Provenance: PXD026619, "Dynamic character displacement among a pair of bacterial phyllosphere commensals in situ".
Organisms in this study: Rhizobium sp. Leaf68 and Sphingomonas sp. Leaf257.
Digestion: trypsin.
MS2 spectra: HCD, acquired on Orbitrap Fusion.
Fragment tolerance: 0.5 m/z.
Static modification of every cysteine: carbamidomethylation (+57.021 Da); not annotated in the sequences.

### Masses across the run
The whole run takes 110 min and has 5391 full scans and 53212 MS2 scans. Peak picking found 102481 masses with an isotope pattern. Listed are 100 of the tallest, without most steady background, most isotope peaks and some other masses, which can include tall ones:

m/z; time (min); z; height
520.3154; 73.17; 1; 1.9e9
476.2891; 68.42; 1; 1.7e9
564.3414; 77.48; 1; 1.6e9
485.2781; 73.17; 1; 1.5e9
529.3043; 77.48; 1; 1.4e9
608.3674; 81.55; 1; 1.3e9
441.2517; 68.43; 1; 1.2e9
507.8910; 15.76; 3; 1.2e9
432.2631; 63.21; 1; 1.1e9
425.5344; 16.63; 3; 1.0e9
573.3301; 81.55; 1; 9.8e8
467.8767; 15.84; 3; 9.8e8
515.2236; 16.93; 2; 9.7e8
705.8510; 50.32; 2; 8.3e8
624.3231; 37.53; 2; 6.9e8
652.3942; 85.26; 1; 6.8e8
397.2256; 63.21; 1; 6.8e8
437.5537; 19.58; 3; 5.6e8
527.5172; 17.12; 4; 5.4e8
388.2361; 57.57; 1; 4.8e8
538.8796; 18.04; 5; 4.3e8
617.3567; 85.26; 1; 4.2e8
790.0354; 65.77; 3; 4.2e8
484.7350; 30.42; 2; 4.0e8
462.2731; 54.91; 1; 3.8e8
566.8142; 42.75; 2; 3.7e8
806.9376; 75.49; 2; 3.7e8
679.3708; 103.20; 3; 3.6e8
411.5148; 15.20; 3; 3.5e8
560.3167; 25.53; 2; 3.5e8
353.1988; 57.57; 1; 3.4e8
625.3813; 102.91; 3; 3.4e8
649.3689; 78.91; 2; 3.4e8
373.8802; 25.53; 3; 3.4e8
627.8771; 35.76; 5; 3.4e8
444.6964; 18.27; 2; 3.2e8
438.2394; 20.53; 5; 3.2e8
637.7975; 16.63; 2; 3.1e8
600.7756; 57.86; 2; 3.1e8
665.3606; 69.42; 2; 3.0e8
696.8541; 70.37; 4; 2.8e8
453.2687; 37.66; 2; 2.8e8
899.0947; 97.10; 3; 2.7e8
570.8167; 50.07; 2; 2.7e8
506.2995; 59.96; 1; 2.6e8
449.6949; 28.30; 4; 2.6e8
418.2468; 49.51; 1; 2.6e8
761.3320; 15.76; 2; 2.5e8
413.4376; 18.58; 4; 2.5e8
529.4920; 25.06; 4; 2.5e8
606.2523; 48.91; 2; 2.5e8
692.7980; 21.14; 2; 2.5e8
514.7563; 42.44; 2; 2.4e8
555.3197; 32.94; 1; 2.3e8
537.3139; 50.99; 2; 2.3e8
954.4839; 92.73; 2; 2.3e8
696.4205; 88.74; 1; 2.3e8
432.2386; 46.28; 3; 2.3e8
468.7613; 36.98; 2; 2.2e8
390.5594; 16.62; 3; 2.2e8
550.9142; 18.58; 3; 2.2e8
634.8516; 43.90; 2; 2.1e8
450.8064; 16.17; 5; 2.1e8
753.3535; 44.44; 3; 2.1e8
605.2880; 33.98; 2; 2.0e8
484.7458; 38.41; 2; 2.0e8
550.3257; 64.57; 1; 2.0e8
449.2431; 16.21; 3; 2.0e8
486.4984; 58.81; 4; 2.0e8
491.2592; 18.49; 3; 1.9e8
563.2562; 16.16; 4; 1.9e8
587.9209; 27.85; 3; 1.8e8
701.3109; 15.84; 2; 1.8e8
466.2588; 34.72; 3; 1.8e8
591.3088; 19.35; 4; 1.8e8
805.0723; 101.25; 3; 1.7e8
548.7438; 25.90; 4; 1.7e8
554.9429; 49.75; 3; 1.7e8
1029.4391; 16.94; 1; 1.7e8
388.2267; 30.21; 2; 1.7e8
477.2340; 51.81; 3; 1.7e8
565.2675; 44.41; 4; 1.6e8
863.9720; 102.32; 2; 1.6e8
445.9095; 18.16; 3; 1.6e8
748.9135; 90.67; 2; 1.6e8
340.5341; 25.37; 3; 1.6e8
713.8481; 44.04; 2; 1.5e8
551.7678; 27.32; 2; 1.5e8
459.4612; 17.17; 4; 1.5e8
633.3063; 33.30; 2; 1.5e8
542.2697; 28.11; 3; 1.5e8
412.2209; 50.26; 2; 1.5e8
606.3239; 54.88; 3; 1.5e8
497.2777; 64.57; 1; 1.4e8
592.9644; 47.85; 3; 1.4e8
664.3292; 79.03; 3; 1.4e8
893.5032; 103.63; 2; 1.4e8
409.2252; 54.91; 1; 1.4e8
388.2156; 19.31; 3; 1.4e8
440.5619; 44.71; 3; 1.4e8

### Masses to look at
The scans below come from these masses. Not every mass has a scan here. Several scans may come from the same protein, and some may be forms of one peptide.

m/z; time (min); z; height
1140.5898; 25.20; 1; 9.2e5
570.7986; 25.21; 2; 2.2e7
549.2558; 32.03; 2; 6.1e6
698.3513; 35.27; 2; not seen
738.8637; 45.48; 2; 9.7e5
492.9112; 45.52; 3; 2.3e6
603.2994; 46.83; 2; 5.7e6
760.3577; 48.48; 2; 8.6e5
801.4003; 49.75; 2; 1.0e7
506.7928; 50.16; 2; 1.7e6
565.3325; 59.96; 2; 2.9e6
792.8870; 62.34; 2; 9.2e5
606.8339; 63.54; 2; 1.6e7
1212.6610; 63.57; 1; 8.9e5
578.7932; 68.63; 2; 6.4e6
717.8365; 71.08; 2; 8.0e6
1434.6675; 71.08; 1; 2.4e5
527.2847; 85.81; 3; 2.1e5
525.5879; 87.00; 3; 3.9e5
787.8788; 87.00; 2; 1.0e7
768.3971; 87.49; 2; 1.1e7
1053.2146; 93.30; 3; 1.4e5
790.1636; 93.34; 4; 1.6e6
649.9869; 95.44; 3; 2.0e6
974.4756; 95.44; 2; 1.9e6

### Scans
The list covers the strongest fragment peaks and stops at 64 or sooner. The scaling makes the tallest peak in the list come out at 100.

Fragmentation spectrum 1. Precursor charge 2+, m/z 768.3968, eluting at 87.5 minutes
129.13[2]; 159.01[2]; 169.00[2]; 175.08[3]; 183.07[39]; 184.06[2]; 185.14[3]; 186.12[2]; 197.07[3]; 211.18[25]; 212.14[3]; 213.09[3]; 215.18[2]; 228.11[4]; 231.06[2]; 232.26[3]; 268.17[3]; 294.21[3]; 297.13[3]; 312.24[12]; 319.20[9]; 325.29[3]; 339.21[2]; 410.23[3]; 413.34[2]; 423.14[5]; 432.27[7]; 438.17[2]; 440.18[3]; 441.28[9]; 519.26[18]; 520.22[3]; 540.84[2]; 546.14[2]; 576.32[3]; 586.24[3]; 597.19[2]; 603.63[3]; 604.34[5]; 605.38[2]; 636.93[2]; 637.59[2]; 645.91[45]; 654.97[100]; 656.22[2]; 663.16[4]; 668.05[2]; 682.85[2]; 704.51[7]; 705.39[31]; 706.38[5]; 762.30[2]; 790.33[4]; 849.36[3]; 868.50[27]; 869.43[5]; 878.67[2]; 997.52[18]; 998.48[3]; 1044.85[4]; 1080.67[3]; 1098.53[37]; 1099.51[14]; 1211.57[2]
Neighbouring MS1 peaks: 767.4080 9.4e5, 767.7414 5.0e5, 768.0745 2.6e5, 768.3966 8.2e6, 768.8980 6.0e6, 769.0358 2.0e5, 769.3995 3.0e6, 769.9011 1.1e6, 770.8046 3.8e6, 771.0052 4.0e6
Fragment assignments: y1 175.08; y2 232.26; y3 319.20; y4 432.27; y5 519.26; y6 705.39; y7 868.50; y8 997.52; y9 1098.53; y11(2+) 654.97; y12(2+) 704.51; b2 129.13; b3 228.11; b4 325.29; y2-NH3 215.18; y9-H2O 1080.67; y11-H2O(2+) 645.91; a4 297.13; a5 410.23; imm W 159.01; y5 isotope 520.22; y6 isotope 706.38; y7 isotope 869.43; y8 isotope 998.48; y9 isotope 1099.51
What it could be: {"AGVPLTEYWSLSGR": "almost certain"}
Protein: Outer membrane protein assembly factor BamA (bamA, A0ABU5LVK4, Sphingomonas sanguinis)

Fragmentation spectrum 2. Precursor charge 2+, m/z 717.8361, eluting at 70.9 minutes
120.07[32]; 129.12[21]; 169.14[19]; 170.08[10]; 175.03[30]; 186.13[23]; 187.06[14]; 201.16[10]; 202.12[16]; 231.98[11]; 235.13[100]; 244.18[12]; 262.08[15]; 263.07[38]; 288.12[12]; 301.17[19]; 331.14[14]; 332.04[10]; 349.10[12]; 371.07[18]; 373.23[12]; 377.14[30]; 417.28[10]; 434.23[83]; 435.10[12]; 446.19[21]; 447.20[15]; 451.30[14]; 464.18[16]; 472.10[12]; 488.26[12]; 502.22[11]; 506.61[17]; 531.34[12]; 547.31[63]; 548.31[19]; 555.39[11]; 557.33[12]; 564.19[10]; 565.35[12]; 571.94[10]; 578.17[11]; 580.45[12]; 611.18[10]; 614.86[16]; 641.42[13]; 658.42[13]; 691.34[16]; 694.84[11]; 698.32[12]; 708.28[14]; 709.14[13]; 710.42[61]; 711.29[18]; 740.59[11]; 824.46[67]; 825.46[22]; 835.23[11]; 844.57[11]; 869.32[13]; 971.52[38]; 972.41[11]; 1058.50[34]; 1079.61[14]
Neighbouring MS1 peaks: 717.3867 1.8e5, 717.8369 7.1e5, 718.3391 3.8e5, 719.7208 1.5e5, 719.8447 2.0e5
Fragment assignments: y1 175.03; y4 434.23; y5 547.31; y6 710.42; y7 824.46; y8 971.52; y9 1058.50; b2 263.07; b4 464.18; b5 611.18; b4-H2O 446.19; b6-NH3 708.28; a2 235.13; a3 349.10; b3 or y3 377.14; imm F 120.07; y4 isotope 435.10; y5 isotope 548.31; y6 isotope 711.29; y7 isotope 825.46; y8 isotope 972.41
What it could be: {"DFNSFNYLGTTR": "almost certain"}
Protein: Outer membrane protein assembly factor BamA (bamA, A0ABU5LVK4, Sphingomonas sanguinis)

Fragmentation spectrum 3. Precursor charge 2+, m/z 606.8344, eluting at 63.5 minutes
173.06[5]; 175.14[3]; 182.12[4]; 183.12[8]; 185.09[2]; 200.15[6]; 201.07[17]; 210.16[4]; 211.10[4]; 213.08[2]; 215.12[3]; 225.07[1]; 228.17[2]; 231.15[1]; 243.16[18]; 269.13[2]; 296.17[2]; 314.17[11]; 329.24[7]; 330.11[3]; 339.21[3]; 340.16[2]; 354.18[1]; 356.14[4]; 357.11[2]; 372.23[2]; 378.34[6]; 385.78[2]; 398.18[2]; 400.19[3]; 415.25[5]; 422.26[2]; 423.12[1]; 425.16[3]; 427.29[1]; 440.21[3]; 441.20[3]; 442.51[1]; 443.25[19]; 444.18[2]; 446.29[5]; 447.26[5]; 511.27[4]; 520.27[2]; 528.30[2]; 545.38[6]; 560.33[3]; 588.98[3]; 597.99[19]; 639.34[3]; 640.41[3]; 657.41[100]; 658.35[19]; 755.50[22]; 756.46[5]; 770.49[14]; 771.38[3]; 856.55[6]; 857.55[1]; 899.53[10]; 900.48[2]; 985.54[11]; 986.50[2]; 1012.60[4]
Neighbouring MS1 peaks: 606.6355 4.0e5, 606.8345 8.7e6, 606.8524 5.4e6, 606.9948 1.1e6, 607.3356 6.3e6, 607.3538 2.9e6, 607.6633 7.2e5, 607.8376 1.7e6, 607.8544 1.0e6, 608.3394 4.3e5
Fragment assignments: y1 175.14; y5 447.26; y6 560.33; y7 657.41; y7(2+) 329.24; y8 770.49; y8(2+) 385.78; y9 899.53; y10 1012.60; b2 201.07; b3 314.17; b4 443.25; y2-H2O 228.17; y7-H2O 639.34; y7-NH3 640.41; b2-H2O 183.12; b3-H2O 296.17; b4-H2O 425.16; a2 173.06; a4 415.25; a5 528.30; prec-H2O(2+) 597.99; b4 isotope 444.18; y7 isotope 658.35; y8 isotope 771.38; y9 isotope 900.48
What it could be: {"AELEIPLGSGAR": "almost certain"}
Protein: Outer membrane protein assembly factor BamA (bamA, A0ABU5LVK4, Sphingomonas sanguinis)

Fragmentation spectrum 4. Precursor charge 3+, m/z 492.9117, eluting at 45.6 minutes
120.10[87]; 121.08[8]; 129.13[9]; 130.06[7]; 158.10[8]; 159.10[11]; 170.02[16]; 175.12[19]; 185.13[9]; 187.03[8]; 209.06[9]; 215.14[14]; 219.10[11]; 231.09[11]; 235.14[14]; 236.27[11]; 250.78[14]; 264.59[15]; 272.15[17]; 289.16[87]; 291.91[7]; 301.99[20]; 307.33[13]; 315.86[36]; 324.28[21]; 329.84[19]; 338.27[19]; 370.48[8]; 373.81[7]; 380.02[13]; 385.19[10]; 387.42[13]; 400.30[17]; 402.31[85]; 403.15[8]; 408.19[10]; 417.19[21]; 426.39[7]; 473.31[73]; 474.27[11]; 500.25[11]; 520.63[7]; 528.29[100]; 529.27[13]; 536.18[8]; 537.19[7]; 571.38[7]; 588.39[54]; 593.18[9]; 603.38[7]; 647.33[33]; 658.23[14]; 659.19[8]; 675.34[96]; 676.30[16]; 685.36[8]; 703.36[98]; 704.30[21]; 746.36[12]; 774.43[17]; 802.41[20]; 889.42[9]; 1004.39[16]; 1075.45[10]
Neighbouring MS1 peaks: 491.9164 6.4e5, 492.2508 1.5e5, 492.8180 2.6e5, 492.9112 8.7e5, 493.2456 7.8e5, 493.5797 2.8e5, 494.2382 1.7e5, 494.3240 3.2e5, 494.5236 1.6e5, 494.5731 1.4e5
Fragment assignments: y1 175.12; y3 289.16; y4 402.31; y5 473.31; y6 588.39; y7 703.36; y8 802.41; y11(2+) 603.38; b2 272.15; b3 400.30; b4 528.29; b4(2+) 264.59; b5 675.34; b5(2+) 338.27; b6 774.43; b7 889.42; b8 1004.39; b9 1075.45; y1-NH3 158.10; y2-NH3 215.14; y6-NH3 571.38; y7-H2O 685.36; a4 500.25; a5 647.33; imm F 120.10; y4 isotope 403.15; y5 isotope 474.27; b4 isotope 529.27; b5 isotope 676.30; y7 isotope 704.30
What it could be: {"DRQQFVDDALGGR": "almost certain"}
Protein: Outer membrane protein assembly factor BamA (bamA, A0ABU5LVK4, Sphingomonas sanguinis)

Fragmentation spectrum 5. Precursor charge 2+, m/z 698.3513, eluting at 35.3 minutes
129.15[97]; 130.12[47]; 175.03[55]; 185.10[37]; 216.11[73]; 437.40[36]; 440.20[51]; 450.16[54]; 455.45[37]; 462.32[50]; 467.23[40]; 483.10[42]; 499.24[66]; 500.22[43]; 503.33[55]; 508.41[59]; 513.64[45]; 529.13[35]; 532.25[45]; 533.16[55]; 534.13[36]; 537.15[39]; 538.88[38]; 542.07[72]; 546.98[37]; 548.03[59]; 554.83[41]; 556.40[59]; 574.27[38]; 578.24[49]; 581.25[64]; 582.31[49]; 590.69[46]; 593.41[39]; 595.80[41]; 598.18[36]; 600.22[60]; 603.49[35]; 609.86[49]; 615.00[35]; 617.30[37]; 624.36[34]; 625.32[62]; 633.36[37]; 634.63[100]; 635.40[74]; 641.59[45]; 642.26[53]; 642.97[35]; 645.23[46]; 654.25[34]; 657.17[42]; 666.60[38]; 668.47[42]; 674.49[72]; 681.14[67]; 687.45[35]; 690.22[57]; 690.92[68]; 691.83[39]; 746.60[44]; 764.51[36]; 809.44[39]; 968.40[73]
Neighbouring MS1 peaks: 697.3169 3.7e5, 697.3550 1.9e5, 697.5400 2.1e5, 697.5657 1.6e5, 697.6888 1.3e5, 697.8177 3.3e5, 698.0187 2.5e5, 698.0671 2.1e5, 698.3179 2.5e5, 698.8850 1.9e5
Fragment assignments: no assignments
What it could be: none found

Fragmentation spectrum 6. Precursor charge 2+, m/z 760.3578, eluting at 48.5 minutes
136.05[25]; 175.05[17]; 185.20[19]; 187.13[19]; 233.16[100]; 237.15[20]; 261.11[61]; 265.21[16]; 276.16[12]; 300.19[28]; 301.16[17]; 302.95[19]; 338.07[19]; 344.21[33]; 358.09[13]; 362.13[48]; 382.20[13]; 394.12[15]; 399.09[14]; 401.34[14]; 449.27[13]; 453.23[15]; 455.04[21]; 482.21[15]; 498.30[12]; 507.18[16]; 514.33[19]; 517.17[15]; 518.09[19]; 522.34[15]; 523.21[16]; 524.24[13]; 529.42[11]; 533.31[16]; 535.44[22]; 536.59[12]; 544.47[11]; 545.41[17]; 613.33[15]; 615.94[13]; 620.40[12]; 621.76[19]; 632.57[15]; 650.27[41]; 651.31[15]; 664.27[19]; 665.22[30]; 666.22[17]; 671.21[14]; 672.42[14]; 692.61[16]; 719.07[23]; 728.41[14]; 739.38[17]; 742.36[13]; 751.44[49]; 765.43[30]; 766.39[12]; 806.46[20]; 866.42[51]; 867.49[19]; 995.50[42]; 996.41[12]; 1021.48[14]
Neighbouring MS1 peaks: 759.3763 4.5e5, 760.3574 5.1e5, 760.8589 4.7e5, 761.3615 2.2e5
Fragment assignments: y1 175.05; y2 338.07; y4 522.34; y6 650.27; y7 765.43; y8 866.42; y9 995.50; y9(2+) 498.30; b2 261.11; b3 362.13; b3-H2O 344.21; b4-H2O 507.18; a2 233.16; prec-H2O(2+) 751.44; imm Y 136.05; y6 isotope 651.31; y7 isotope 766.39; y8 isotope 867.49; y9 isotope 996.41
What it could be: {"PYTYETDGAAIYR": "almost certain"}
Protein: Precorrin-8X methylmutase (N4G62_15635, A0ABU5LUN7, Sphingomonas sanguinis)

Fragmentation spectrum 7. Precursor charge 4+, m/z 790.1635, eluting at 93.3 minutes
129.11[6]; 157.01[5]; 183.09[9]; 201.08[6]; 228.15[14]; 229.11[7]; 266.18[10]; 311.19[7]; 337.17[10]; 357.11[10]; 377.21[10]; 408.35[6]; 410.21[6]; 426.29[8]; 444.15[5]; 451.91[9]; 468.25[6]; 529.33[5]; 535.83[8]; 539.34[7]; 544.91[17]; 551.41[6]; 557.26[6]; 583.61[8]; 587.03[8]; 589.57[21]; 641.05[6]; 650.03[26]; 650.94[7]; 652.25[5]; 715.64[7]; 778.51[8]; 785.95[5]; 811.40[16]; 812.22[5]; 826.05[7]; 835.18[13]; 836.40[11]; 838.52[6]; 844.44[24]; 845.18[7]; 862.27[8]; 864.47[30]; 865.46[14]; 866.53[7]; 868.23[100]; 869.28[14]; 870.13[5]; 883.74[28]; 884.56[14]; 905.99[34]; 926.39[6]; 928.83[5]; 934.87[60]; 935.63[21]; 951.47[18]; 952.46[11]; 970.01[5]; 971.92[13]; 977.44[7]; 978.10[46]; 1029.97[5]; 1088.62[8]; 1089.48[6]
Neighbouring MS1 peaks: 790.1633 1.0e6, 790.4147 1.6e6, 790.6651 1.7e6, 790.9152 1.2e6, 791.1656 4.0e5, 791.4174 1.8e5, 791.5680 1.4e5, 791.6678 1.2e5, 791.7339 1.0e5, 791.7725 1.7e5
Fragment assignments: y3 377.21; y8 864.47; y9 951.47; y10(2+) 544.91; y12(2+) 650.03; y16(2+) 835.18; y17(2+) 883.74; y17(3+) 589.57; y23(3+) 811.40; y24(3+) 844.44; y25(3+) 868.23; y27(3+) 934.87; b2 129.11; b3 228.15; b4 357.11; b5 444.15; b6 557.26; y16-H2O(2+) 826.05; b5-H2O 426.29; b6-H2O 539.34; b20-H2O(2+) 970.01; a6 529.33; y21(2+) or y10 1088.62; y8 isotope 865.46; y9 isotope 952.46
What it could be: {"AGVESIAVVRPELAPPAAMPLHSPAFGDMAR": "almost certain"}
Protein: YbhB/YbcL family Raf kinase inhibitor-like protein (N4G62_10325, A0ABU5LR82, Sphingomonas sanguinis)

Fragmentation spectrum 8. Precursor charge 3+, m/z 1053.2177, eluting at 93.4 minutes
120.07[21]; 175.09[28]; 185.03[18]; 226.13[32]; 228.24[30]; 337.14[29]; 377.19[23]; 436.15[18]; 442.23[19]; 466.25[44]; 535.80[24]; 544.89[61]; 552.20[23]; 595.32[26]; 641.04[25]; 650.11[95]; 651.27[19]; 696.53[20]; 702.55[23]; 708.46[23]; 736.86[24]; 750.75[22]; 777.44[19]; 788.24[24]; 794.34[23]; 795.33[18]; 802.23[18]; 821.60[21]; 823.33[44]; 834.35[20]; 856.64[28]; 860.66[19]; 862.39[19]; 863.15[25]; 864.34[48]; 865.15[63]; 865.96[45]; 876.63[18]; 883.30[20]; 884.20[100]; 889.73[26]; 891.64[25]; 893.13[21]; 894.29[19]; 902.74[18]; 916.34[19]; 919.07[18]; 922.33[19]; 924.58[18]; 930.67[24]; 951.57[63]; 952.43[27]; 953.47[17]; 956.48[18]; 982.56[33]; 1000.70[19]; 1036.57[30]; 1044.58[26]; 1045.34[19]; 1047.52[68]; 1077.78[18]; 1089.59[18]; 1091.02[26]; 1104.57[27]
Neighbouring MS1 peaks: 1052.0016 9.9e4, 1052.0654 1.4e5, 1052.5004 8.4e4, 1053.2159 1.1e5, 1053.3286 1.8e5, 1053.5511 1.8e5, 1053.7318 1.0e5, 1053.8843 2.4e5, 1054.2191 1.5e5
Same neutral mass as scan 7, at another charge and at about the same time. Shared peaks include that scan's b3, y3, y8, y9, y10(2+), y12(2+) and y17(2+).
Fragment assignments: y1 175.09; y3 377.19; y8 864.34; y9 951.57; y10(2+) 544.89; y12(2+) 650.11; y17(2+) 883.30; y18(2+) 919.07; b3 228.24; b10 982.56; b16(2+) 794.34; b18(2+) 865.15; b19(2+) 930.67; b22(2+) 1104.57; b27(3+) 889.73; prec-H2O(3+) 1047.52; imm F 120.07; y9 isotope 952.43
What it could be: {"AGVESIAVVRPELAPPAAMPLHSPAFGDMAR": "highly likely"}
Protein: YbhB/YbcL family Raf kinase inhibitor-like protein (N4G62_10325, A0ABU5LR82, Sphingomonas sanguinis)

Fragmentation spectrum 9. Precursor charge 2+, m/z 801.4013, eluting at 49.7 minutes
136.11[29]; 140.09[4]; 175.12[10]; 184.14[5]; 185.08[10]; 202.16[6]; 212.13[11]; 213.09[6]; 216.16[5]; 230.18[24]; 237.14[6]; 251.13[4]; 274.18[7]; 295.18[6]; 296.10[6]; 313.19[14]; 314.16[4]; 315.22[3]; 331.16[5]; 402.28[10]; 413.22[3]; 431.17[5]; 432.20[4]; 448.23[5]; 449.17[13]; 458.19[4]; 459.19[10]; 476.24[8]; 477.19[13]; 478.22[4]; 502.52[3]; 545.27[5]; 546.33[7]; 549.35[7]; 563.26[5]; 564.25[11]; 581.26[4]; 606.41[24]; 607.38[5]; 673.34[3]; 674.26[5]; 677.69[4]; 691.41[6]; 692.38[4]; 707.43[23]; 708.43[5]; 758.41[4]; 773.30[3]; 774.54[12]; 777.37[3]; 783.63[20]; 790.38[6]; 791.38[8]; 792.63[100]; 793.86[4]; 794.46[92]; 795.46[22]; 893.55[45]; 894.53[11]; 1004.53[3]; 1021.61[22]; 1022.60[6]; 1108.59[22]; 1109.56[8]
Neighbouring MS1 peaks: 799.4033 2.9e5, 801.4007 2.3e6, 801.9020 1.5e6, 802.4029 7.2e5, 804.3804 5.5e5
Fragment assignments: y1 175.12; y2 274.18; y3 402.28; y4 549.35; y5 606.41; y6 707.43; y7 794.46; y8 893.55; y9 1021.61; y10 1108.59; b2 230.18; b3 331.16; b5 581.26; y7-NH3 777.37; y9-NH3 1004.53; b2-H2O 212.13; b3-H2O 313.19; b4-H2O 476.24; b4-NH3 477.19; b5-H2O 563.26; b5-NH3 564.25; b6-H2O 691.41; b7-H2O 790.38; b7-NH3 791.38; a2 202.16; prec-H2O(2+) 792.63; imm Y 136.11; b4-NH3 isotope 478.22; y5 isotope 607.38; y6 isotope 708.43; y7 isotope 795.46; y8 isotope 894.53; y9 isotope 1022.60; y10 isotope 1109.56
What it could be: {"QTTYSQVSTGFQVR": "almost certain"}
Protein: Outer membrane protein assembly factor BamA (bamA, A0ABU5LVK4, Sphingomonas sanguinis)

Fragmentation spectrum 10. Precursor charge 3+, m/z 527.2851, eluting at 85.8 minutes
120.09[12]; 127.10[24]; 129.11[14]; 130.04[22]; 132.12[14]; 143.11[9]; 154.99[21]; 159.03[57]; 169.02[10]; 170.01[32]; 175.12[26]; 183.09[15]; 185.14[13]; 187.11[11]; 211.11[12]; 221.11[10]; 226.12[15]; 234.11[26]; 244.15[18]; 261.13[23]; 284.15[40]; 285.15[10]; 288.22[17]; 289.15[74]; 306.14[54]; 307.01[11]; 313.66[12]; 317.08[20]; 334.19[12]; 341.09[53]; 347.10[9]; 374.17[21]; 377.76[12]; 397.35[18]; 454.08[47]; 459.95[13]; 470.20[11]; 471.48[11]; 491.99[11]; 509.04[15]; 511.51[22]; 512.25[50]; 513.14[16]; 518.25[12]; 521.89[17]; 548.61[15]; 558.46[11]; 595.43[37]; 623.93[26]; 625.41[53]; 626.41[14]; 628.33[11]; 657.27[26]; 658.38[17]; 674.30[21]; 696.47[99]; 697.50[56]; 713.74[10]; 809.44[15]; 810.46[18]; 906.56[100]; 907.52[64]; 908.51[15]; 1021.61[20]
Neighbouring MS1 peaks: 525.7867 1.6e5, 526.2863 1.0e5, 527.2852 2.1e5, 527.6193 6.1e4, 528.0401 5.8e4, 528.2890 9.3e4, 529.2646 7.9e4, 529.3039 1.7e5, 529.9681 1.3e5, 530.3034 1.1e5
Fragment assignments: y1 175.12; y2 288.22; y4 512.25; y5 625.41; y6 696.47; y7 809.44; y8 906.56; y8(2+) 454.08; y9 1021.61; y9(2+) 511.51; y11(2+) 595.43; y12(2+) 623.93; b2 334.19; b6 674.30; b4-H2O 470.20; a2 306.14; imm F 120.09; imm W 159.03; y4 isotope 513.14; y5 isotope 626.41; y8 isotope 907.52
What it could be: {"WFGPADPIALSHIR": "almost certain"}
Protein: Mannonate dehydratase (uxuA, A0A147JCD3, Sphingomonas sanguinis)

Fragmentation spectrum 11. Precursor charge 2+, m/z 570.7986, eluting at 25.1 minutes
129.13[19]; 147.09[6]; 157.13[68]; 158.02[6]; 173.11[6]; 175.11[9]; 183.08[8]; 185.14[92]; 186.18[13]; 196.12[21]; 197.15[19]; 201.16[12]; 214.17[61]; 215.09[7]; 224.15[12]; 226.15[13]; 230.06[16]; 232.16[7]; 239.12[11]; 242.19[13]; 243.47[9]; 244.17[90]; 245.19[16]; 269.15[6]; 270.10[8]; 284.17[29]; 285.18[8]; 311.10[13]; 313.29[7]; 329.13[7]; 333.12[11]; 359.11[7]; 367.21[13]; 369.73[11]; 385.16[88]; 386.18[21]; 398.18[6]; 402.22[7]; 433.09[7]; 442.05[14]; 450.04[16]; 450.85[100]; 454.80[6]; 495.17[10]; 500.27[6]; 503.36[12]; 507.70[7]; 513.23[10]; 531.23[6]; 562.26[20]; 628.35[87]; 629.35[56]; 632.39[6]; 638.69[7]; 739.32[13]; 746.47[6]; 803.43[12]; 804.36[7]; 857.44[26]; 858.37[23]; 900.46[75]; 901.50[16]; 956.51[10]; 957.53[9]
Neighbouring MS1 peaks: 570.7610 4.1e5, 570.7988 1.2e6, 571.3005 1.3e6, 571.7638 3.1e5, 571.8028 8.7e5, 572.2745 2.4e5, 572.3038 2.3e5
Fragment assignments: y1 147.09; y2 244.17; y3 359.11; y5 531.23; y6 628.35; y8 857.44; y9 956.51; b2 185.14; b3 284.17; b4 385.16; y1-H2O 129.13; y2-H2O 226.15; y7-NH3 739.32; b4-H2O 367.21; a2 157.13; b5 or y5-H2O 513.23; b4 isotope 386.18
What it could be: {"ALVTQPGDDPK": "almost certain"}
Protein: Outer membrane protein assembly factor BamA (bamA, A0ABU5LVK4, Sphingomonas sanguinis)

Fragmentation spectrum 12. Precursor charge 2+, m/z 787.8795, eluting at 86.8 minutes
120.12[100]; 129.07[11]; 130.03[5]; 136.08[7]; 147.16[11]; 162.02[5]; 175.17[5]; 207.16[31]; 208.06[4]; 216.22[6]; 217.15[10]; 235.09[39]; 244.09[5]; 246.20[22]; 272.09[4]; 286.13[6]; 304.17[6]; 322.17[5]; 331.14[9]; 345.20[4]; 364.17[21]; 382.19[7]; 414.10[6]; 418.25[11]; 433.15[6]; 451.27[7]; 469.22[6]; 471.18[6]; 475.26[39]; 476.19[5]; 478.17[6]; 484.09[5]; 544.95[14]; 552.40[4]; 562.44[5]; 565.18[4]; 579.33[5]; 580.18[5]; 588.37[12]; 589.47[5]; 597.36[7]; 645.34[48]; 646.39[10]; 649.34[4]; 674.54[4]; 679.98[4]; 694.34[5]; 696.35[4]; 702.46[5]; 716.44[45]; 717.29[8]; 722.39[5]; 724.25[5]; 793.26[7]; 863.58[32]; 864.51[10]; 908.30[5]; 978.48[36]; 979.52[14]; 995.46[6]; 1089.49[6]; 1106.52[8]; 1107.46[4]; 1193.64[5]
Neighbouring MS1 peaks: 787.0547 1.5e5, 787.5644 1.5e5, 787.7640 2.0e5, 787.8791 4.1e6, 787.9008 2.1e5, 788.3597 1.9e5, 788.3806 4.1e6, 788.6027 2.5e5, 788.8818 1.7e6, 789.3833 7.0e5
Fragment assignments: y1 147.16; y2 246.20; y4 418.25; y5 475.26; y6 588.37; y7 645.34; y8 716.44; y9 863.58; y10 978.48; y11 1106.52; y12 1193.64; b2 235.09; b3 382.19; b4 469.22; y1-H2O 129.07; y11-NH3 1089.49; y11-H2O(2+) 544.95; b2-H2O 217.15; b3-H2O 364.17; b4-H2O 451.27; b5-H2O 579.33; b5-NH3 580.18; b6-H2O 694.34; a2 207.16; y5 isotope 476.19; y6 isotope 589.47; y7 isotope 646.39; y8 isotope 717.29; y9 isotope 864.51; y10 isotope 979.52; y11 isotope 1107.46
What it could be: {"FSFSQDFAGLGGDVK": "almost certain"}
Protein: Outer membrane protein assembly factor BamA (bamA, A0ABU5LVK4, Sphingomonas sanguinis)

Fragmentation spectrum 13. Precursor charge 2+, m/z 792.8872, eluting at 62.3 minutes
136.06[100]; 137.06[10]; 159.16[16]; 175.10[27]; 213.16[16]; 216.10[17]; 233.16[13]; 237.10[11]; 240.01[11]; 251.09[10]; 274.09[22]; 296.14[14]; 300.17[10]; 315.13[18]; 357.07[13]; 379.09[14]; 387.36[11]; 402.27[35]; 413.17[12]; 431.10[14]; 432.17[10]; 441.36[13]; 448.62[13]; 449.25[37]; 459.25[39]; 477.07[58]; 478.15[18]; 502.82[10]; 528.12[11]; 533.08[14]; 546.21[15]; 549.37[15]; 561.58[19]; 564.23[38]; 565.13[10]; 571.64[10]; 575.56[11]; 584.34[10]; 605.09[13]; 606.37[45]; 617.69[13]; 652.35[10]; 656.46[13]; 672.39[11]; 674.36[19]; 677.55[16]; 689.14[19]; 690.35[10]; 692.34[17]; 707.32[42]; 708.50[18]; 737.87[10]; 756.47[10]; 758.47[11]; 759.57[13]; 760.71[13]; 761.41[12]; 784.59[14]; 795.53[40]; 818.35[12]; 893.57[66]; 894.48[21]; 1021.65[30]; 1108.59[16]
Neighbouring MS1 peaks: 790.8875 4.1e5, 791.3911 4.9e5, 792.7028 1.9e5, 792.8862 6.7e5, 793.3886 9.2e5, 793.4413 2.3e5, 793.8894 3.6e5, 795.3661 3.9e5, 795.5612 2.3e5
Compared with scan 9, this peptide measures about 17.03 Da lighter. The peaks in common include scan 9's y2, y3, y4, y5, y6, y8, y9 and y10. Moved by the same mass: that scan's b2 to 213.16, b5 to 564.23.
Fragment assignments: y1 175.10; y2 274.09; y3 402.27; y4 549.37; y5 606.37; y6 707.32; y8 893.57; y9 1021.65; y10 1108.59; b2 213.16; b4 477.07; b5 564.23; b6 692.34; b3-H2O 296.14; b4-H2O 459.25; b5-H2O 546.21; b6-H2O 674.36; a4 449.25; imm Y 136.06; b4 isotope 478.15; b5 isotope 565.13; y6 isotope 708.50; y8 isotope 894.48
What it could be: {"(-17.03)-QTTYSQVSTGFQVR": "almost certain"}
Protein: Outer membrane protein assembly factor BamA (bamA, A0ABU5LVK4, Sphingomonas sanguinis)

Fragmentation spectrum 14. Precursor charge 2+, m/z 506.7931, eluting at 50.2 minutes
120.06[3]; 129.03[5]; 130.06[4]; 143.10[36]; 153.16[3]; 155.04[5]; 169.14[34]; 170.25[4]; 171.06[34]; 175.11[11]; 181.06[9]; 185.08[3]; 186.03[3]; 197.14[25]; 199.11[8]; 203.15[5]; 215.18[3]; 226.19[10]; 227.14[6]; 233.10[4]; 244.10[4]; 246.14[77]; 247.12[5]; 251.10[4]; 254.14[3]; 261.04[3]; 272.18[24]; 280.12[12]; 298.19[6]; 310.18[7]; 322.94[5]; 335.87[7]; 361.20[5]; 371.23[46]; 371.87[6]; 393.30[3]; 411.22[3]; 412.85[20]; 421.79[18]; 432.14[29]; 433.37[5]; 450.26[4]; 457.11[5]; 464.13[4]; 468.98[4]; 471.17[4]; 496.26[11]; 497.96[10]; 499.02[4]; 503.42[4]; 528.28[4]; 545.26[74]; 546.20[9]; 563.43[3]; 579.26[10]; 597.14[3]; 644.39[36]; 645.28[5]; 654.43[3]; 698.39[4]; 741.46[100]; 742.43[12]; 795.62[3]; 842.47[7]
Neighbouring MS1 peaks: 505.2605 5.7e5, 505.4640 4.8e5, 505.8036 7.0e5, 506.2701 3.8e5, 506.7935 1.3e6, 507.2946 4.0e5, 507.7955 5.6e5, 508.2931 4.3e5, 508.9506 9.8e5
Fragment assignments: y1 175.11; y2 246.14; y3 361.20; y4 432.14; y5 545.26; y6 644.39; y7 741.46; y7(2+) 371.23; y8 842.47; y8(2+) 421.79; b2 171.06; b3 272.18; y5-NH3 528.28; y8-H2O(2+) 412.85; b2-H2O 153.16; b3-H2O 254.14; b5-H2O 450.26; b6-H2O 563.43; a2 143.10; a3 244.10; prec-H2O(2+) 497.96; y5 isotope 546.20; y6 isotope 645.28; y7 isotope 742.43
What it could be: {"GLTPVLADAR": "almost certain"}
Protein: Formamidopyrimidine-DNA glycosylase (mutM, A0A147I189, Sphingomonas sanguinis)

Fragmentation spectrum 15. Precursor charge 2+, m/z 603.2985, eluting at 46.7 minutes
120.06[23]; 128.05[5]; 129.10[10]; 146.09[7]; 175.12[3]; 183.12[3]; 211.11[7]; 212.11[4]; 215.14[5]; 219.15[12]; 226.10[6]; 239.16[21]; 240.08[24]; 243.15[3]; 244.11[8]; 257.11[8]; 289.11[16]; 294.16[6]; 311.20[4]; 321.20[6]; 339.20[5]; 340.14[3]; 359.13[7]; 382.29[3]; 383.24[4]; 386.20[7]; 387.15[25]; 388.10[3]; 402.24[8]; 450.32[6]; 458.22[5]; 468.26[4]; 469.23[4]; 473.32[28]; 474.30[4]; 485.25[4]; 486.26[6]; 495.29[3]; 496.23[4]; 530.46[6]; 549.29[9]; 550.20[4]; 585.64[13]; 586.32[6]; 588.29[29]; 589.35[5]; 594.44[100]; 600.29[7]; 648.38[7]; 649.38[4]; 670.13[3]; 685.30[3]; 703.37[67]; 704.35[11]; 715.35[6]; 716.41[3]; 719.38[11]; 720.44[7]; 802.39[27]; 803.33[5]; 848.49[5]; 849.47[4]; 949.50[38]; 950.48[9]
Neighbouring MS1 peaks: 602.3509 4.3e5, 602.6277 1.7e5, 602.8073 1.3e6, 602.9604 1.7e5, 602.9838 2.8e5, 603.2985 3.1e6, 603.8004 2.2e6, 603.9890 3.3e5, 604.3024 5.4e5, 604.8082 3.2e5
Relative to scan 4, this peptide measures about 271.13 Da lighter. The peaks in common include scan 4's y1, y3, y4, y5, y6, y7 and y8. Moved by the same mass: that scan's b4 to 257.11 (b2 here).
Fragment assignments: y1 175.12; y3 289.11; y4 402.24; y5 473.32; y6 588.29; y7 703.37; y8 802.39; y9 949.50; b2 257.11; y2-NH3 215.14; y7-H2O 685.30; b2-H2O 239.16; b2-NH3 240.08; b3-H2O 386.20; b3-NH3 387.15; b4-H2O 485.25; b4-NH3 486.26; b5-H2O 600.29; b6-H2O 715.35; prec-H2O(2+) 594.44; imm F 120.06; b3-NH3 isotope 388.10; y5 isotope 474.30; y6 isotope 589.35; y7 isotope 704.35; y8 isotope 803.33; y9 isotope 950.48
What it could be: {"QQFVDDALGGR": "almost certain"}
Protein: Outer membrane protein assembly factor BamA (bamA, A0ABU5LVK4, Sphingomonas sanguinis)

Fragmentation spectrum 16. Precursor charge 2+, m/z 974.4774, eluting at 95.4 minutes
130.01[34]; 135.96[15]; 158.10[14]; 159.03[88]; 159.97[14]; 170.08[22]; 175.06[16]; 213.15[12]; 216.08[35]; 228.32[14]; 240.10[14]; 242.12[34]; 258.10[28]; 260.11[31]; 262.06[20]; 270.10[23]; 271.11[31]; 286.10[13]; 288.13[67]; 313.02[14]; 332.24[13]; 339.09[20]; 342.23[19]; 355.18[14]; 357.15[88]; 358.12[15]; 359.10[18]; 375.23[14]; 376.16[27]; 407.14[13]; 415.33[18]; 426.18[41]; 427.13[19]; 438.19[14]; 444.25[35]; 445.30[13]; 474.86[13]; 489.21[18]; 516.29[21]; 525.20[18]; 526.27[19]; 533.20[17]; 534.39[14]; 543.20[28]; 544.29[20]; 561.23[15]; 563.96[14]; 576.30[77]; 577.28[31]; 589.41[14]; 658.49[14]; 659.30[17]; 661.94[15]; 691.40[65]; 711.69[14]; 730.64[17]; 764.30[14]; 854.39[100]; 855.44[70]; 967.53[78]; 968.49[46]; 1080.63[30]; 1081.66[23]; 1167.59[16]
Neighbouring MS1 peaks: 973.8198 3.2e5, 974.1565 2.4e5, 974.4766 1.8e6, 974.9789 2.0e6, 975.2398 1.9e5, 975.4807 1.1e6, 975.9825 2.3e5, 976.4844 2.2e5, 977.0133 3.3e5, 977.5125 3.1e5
Fragment assignments: y1 175.06; y2 262.06; y3 376.16; y4 489.21; y5 576.30; y6 691.40; y7 854.39; y8 967.53; y9 1080.63; y10 1167.59; b2 288.13; b3 375.23; b5 561.23; y1-NH3 158.10; b2-H2O 270.10; b3-H2O 357.15; b4-H2O 444.25; b5-H2O 543.20; a2 260.11; a5 533.20; imm Y 135.96; b3-H2O isotope 358.12; b4-H2O isotope 445.30; y5 isotope 577.28; y7 isotope 855.44; y8 isotope 968.49; y9 isotope 1081.66
What it could be: {"WTSSVGYSLIYDSLNSR": "almost certain"}
Protein: Outer membrane protein assembly factor BamA (bamA, A0ABU5LVK4, Sphingomonas sanguinis)

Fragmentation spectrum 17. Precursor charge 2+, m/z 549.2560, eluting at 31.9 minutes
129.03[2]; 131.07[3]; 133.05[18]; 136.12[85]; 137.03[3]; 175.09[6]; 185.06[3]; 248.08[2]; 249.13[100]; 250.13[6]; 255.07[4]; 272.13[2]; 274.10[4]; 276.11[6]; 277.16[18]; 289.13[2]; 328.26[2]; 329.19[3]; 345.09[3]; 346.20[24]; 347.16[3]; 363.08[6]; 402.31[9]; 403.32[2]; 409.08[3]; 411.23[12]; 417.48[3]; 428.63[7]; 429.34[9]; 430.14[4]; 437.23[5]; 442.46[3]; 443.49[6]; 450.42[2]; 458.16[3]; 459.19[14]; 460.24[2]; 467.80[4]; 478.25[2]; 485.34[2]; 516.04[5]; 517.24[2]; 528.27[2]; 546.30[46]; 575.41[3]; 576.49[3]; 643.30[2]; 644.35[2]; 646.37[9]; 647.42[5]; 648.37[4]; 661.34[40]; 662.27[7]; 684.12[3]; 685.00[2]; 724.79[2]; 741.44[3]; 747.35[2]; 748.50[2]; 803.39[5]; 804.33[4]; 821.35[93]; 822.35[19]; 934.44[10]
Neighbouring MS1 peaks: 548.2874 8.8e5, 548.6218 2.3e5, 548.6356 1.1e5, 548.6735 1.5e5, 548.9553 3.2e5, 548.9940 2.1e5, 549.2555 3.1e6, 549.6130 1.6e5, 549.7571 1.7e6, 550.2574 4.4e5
Fragment assignments: y1 175.09; y2 289.13; y3 346.20; y4 459.19; y5 546.30; y6 661.34; y7 821.35; y7(2+) 411.23; y8 934.44; b2 277.16; b3 437.23; y2-NH3 272.13; y3-H2O 328.26; y3-NH3 329.19; y5-H2O 528.27; y6-H2O 643.30; y6-NH3 644.35; y7-H2O 803.39; y7-H2O(2+) 402.31; a2 249.13; y4 isotope 460.24; y6 isotope 662.27; y7 isotope 822.35
What it could be: {"YLCDSIGNR": "almost certain"}
Protein: Outer membrane protein assembly factor BamA (bamA, A0ABU5LVK4, Sphingomonas sanguinis)

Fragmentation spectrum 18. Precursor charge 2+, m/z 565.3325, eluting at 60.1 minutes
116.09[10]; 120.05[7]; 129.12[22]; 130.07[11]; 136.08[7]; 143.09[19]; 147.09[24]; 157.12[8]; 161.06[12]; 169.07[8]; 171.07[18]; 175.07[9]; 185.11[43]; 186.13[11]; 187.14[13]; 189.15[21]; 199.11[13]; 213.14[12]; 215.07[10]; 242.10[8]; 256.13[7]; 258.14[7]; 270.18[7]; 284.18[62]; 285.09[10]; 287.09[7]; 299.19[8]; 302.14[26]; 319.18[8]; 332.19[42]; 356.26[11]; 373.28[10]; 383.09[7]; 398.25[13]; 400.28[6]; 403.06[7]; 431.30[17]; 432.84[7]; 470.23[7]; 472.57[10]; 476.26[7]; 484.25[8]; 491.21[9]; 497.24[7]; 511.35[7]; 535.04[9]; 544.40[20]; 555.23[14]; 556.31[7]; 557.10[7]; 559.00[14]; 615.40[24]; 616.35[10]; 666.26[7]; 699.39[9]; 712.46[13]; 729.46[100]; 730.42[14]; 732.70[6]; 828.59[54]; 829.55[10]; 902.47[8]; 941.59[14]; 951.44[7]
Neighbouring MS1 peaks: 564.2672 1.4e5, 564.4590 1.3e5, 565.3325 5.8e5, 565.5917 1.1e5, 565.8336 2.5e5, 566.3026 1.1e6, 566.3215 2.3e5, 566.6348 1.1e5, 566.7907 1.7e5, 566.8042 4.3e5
Fragment assignments: y1 147.09; y3 332.19; y4 431.30; y5 544.40; y6 615.40; y7 729.46; y8 828.59; y9 941.59; b2 189.15; b3 302.14; b7 699.39; y1-H2O 129.12; y2-NH3 258.14; y7-NH3 712.46; b2-H2O 171.07; b3-H2O 284.18; b5-H2O 497.24; a2 161.06; a4 373.28; y6 isotope 616.35; y7 isotope 730.42; y8 isotope 829.55
What it could be: {"STLVNALVGQK": "almost certain"}
Protein: GTPase Era (era, A0A7Y7UQR2, Sphingomonas sanguinis)

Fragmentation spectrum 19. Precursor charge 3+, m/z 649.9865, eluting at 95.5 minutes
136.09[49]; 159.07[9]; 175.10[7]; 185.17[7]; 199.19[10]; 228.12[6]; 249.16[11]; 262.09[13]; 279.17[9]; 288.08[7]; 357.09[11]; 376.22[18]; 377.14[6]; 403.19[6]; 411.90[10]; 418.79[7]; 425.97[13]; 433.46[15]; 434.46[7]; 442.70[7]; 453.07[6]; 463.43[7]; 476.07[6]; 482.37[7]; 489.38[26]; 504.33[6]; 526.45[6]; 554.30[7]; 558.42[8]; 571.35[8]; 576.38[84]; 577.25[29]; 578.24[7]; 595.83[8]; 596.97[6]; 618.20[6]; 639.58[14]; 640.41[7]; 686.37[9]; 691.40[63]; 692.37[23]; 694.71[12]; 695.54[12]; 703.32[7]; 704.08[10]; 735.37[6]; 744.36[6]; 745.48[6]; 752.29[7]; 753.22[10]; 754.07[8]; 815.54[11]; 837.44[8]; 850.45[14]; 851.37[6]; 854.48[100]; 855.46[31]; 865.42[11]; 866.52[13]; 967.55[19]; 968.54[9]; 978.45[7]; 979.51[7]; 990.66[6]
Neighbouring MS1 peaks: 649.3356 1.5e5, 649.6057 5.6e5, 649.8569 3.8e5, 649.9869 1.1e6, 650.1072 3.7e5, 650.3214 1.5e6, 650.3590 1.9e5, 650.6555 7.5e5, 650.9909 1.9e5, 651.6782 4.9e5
The same neutral mass as scan 16, in a different charge state and at about the same time. Recurring here: scan 16's y1, y2, y3, y4, y5, y6, y7 and y8.
Fragment assignments: y1 175.10; y2 262.09; y3 376.22; y4 489.38; y5 576.38; y6 691.40; y7 854.48; y8 967.55; y12(2+) 694.71; b2 288.08; b6 618.20; y5-H2O 558.42; y7-NH3 837.44; b8-H2O 850.45; b8-H2O(2+) 425.97; b9-H2O(2+) 482.37; imm Y 136.09; imm W 159.07; y3 isotope 377.14; y5 isotope 577.25; y6 isotope 692.37; b8-H2O isotope 851.37; y7 isotope 855.46; y8 isotope 968.54
What it could be: {"WTSSVGYSLIYDSLNSR": "almost certain"}
Protein: Outer membrane protein assembly factor BamA (bamA, A0ABU5LVK4, Sphingomonas sanguinis)

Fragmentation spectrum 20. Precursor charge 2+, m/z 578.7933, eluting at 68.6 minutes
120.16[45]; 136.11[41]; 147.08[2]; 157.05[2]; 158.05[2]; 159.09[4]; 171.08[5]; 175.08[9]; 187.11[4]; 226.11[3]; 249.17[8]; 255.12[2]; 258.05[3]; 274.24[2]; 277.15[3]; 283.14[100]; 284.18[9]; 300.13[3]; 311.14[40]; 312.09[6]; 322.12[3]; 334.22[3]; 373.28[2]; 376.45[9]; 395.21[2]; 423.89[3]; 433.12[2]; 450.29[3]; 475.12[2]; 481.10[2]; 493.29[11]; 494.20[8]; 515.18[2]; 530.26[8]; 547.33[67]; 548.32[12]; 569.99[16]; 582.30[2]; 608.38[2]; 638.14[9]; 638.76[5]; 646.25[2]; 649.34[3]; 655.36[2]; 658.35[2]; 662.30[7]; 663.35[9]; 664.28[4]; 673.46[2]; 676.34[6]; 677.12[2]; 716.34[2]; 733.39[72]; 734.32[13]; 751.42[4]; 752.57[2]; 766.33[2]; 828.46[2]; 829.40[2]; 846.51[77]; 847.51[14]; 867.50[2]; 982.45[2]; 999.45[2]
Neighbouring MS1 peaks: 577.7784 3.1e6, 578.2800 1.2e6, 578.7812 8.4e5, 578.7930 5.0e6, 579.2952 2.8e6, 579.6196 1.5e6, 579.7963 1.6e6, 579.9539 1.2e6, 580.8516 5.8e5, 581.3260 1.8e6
Fragment assignments: y1 175.08; y2 322.12; y3 450.29; y4 547.33; y5 676.34; y6 733.39; y7 846.51; y7(2+) 423.89; b2 311.14; b8 982.45; y1-H2O 157.05; y4-NH3 530.26; y5-H2O 658.35; y6-NH3 716.34; y7-H2O 828.46; y7-NH3 829.40; a2 283.14; prec-H2O(2+) 569.99; imm Y 136.11; y4 isotope 548.32; y6 isotope 734.32; y7 isotope 847.51
What it could be: {"FYLGEPQFR": "almost certain"}
Protein: Outer membrane protein assembly factor BamA (bamA, A0ABU5LVK4, Sphingomonas sanguinis)

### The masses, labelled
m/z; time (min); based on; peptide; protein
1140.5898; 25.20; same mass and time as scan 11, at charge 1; ALVTQPGDDPK; bamA
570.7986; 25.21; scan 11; ALVTQPGDDPK; bamA
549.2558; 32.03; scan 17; YLCDSIGNR; bamA
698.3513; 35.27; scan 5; unlabelled; -
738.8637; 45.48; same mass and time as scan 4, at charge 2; DRQQFVDDALGGR; bamA
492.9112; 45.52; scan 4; DRQQFVDDALGGR; bamA
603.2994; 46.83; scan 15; QQFVDDALGGR; bamA
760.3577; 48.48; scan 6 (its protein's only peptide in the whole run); PYTYETDGAAIYR; Precorrin-8X methylmutase (A0ABU5LUN7) (rests on one peptide)
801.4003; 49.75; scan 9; QTTYSQVSTGFQVR; bamA
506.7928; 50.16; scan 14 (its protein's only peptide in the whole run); GLTPVLADAR; mutM (rests on one peptide)
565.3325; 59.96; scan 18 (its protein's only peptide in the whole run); STLVNALVGQK; era (rests on one peptide)
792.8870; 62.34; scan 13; (-17.03)-QTTYSQVSTGFQVR; bamA
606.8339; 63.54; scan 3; AELEIPLGSGAR; bamA
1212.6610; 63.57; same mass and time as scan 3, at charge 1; AELEIPLGSGAR; bamA
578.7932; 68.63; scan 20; FYLGEPQFR; bamA
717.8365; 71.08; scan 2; DFNSFNYLGTTR; bamA
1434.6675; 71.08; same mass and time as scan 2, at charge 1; DFNSFNYLGTTR; bamA
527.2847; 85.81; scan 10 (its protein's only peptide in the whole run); WFGPADPIALSHIR; uxuA (rests on one peptide)
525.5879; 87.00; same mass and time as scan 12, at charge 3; FSFSQDFAGLGGDVK; bamA
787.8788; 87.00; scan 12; FSFSQDFAGLGGDVK; bamA
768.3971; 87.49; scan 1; AGVPLTEYWSLSGR; bamA
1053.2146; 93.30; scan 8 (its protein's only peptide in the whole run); AGVESIAVVRPELAPPAAMPLHSPAFGDMAR; YbhB/YbcL family Raf kinase inhibitor-like protein (A0ABU5LR82) (rests on one peptide)
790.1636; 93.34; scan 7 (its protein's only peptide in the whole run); AGVESIAVVRPELAPPAAMPLHSPAFGDMAR; YbhB/YbcL family Raf kinase inhibitor-like protein (A0ABU5LR82) (rests on one peptide)
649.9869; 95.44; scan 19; WTSSVGYSLIYDSLNSR; bamA
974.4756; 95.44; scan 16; WTSSVGYSLIYDSLNSR; bamA

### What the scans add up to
- Scans 1, 2, 3, 4, 9, 11, 12, 13, 15, 16, 17, 19 and 20: 11 peptides of Outer membrane protein assembly factor BamA (bamA, A0ABU5LVK4, Sphingomonas sanguinis). These scans cover residues 518-557, 586-611, 620-634, 683-691, 720-732, 739-750 and 890-900 of its 910 residues.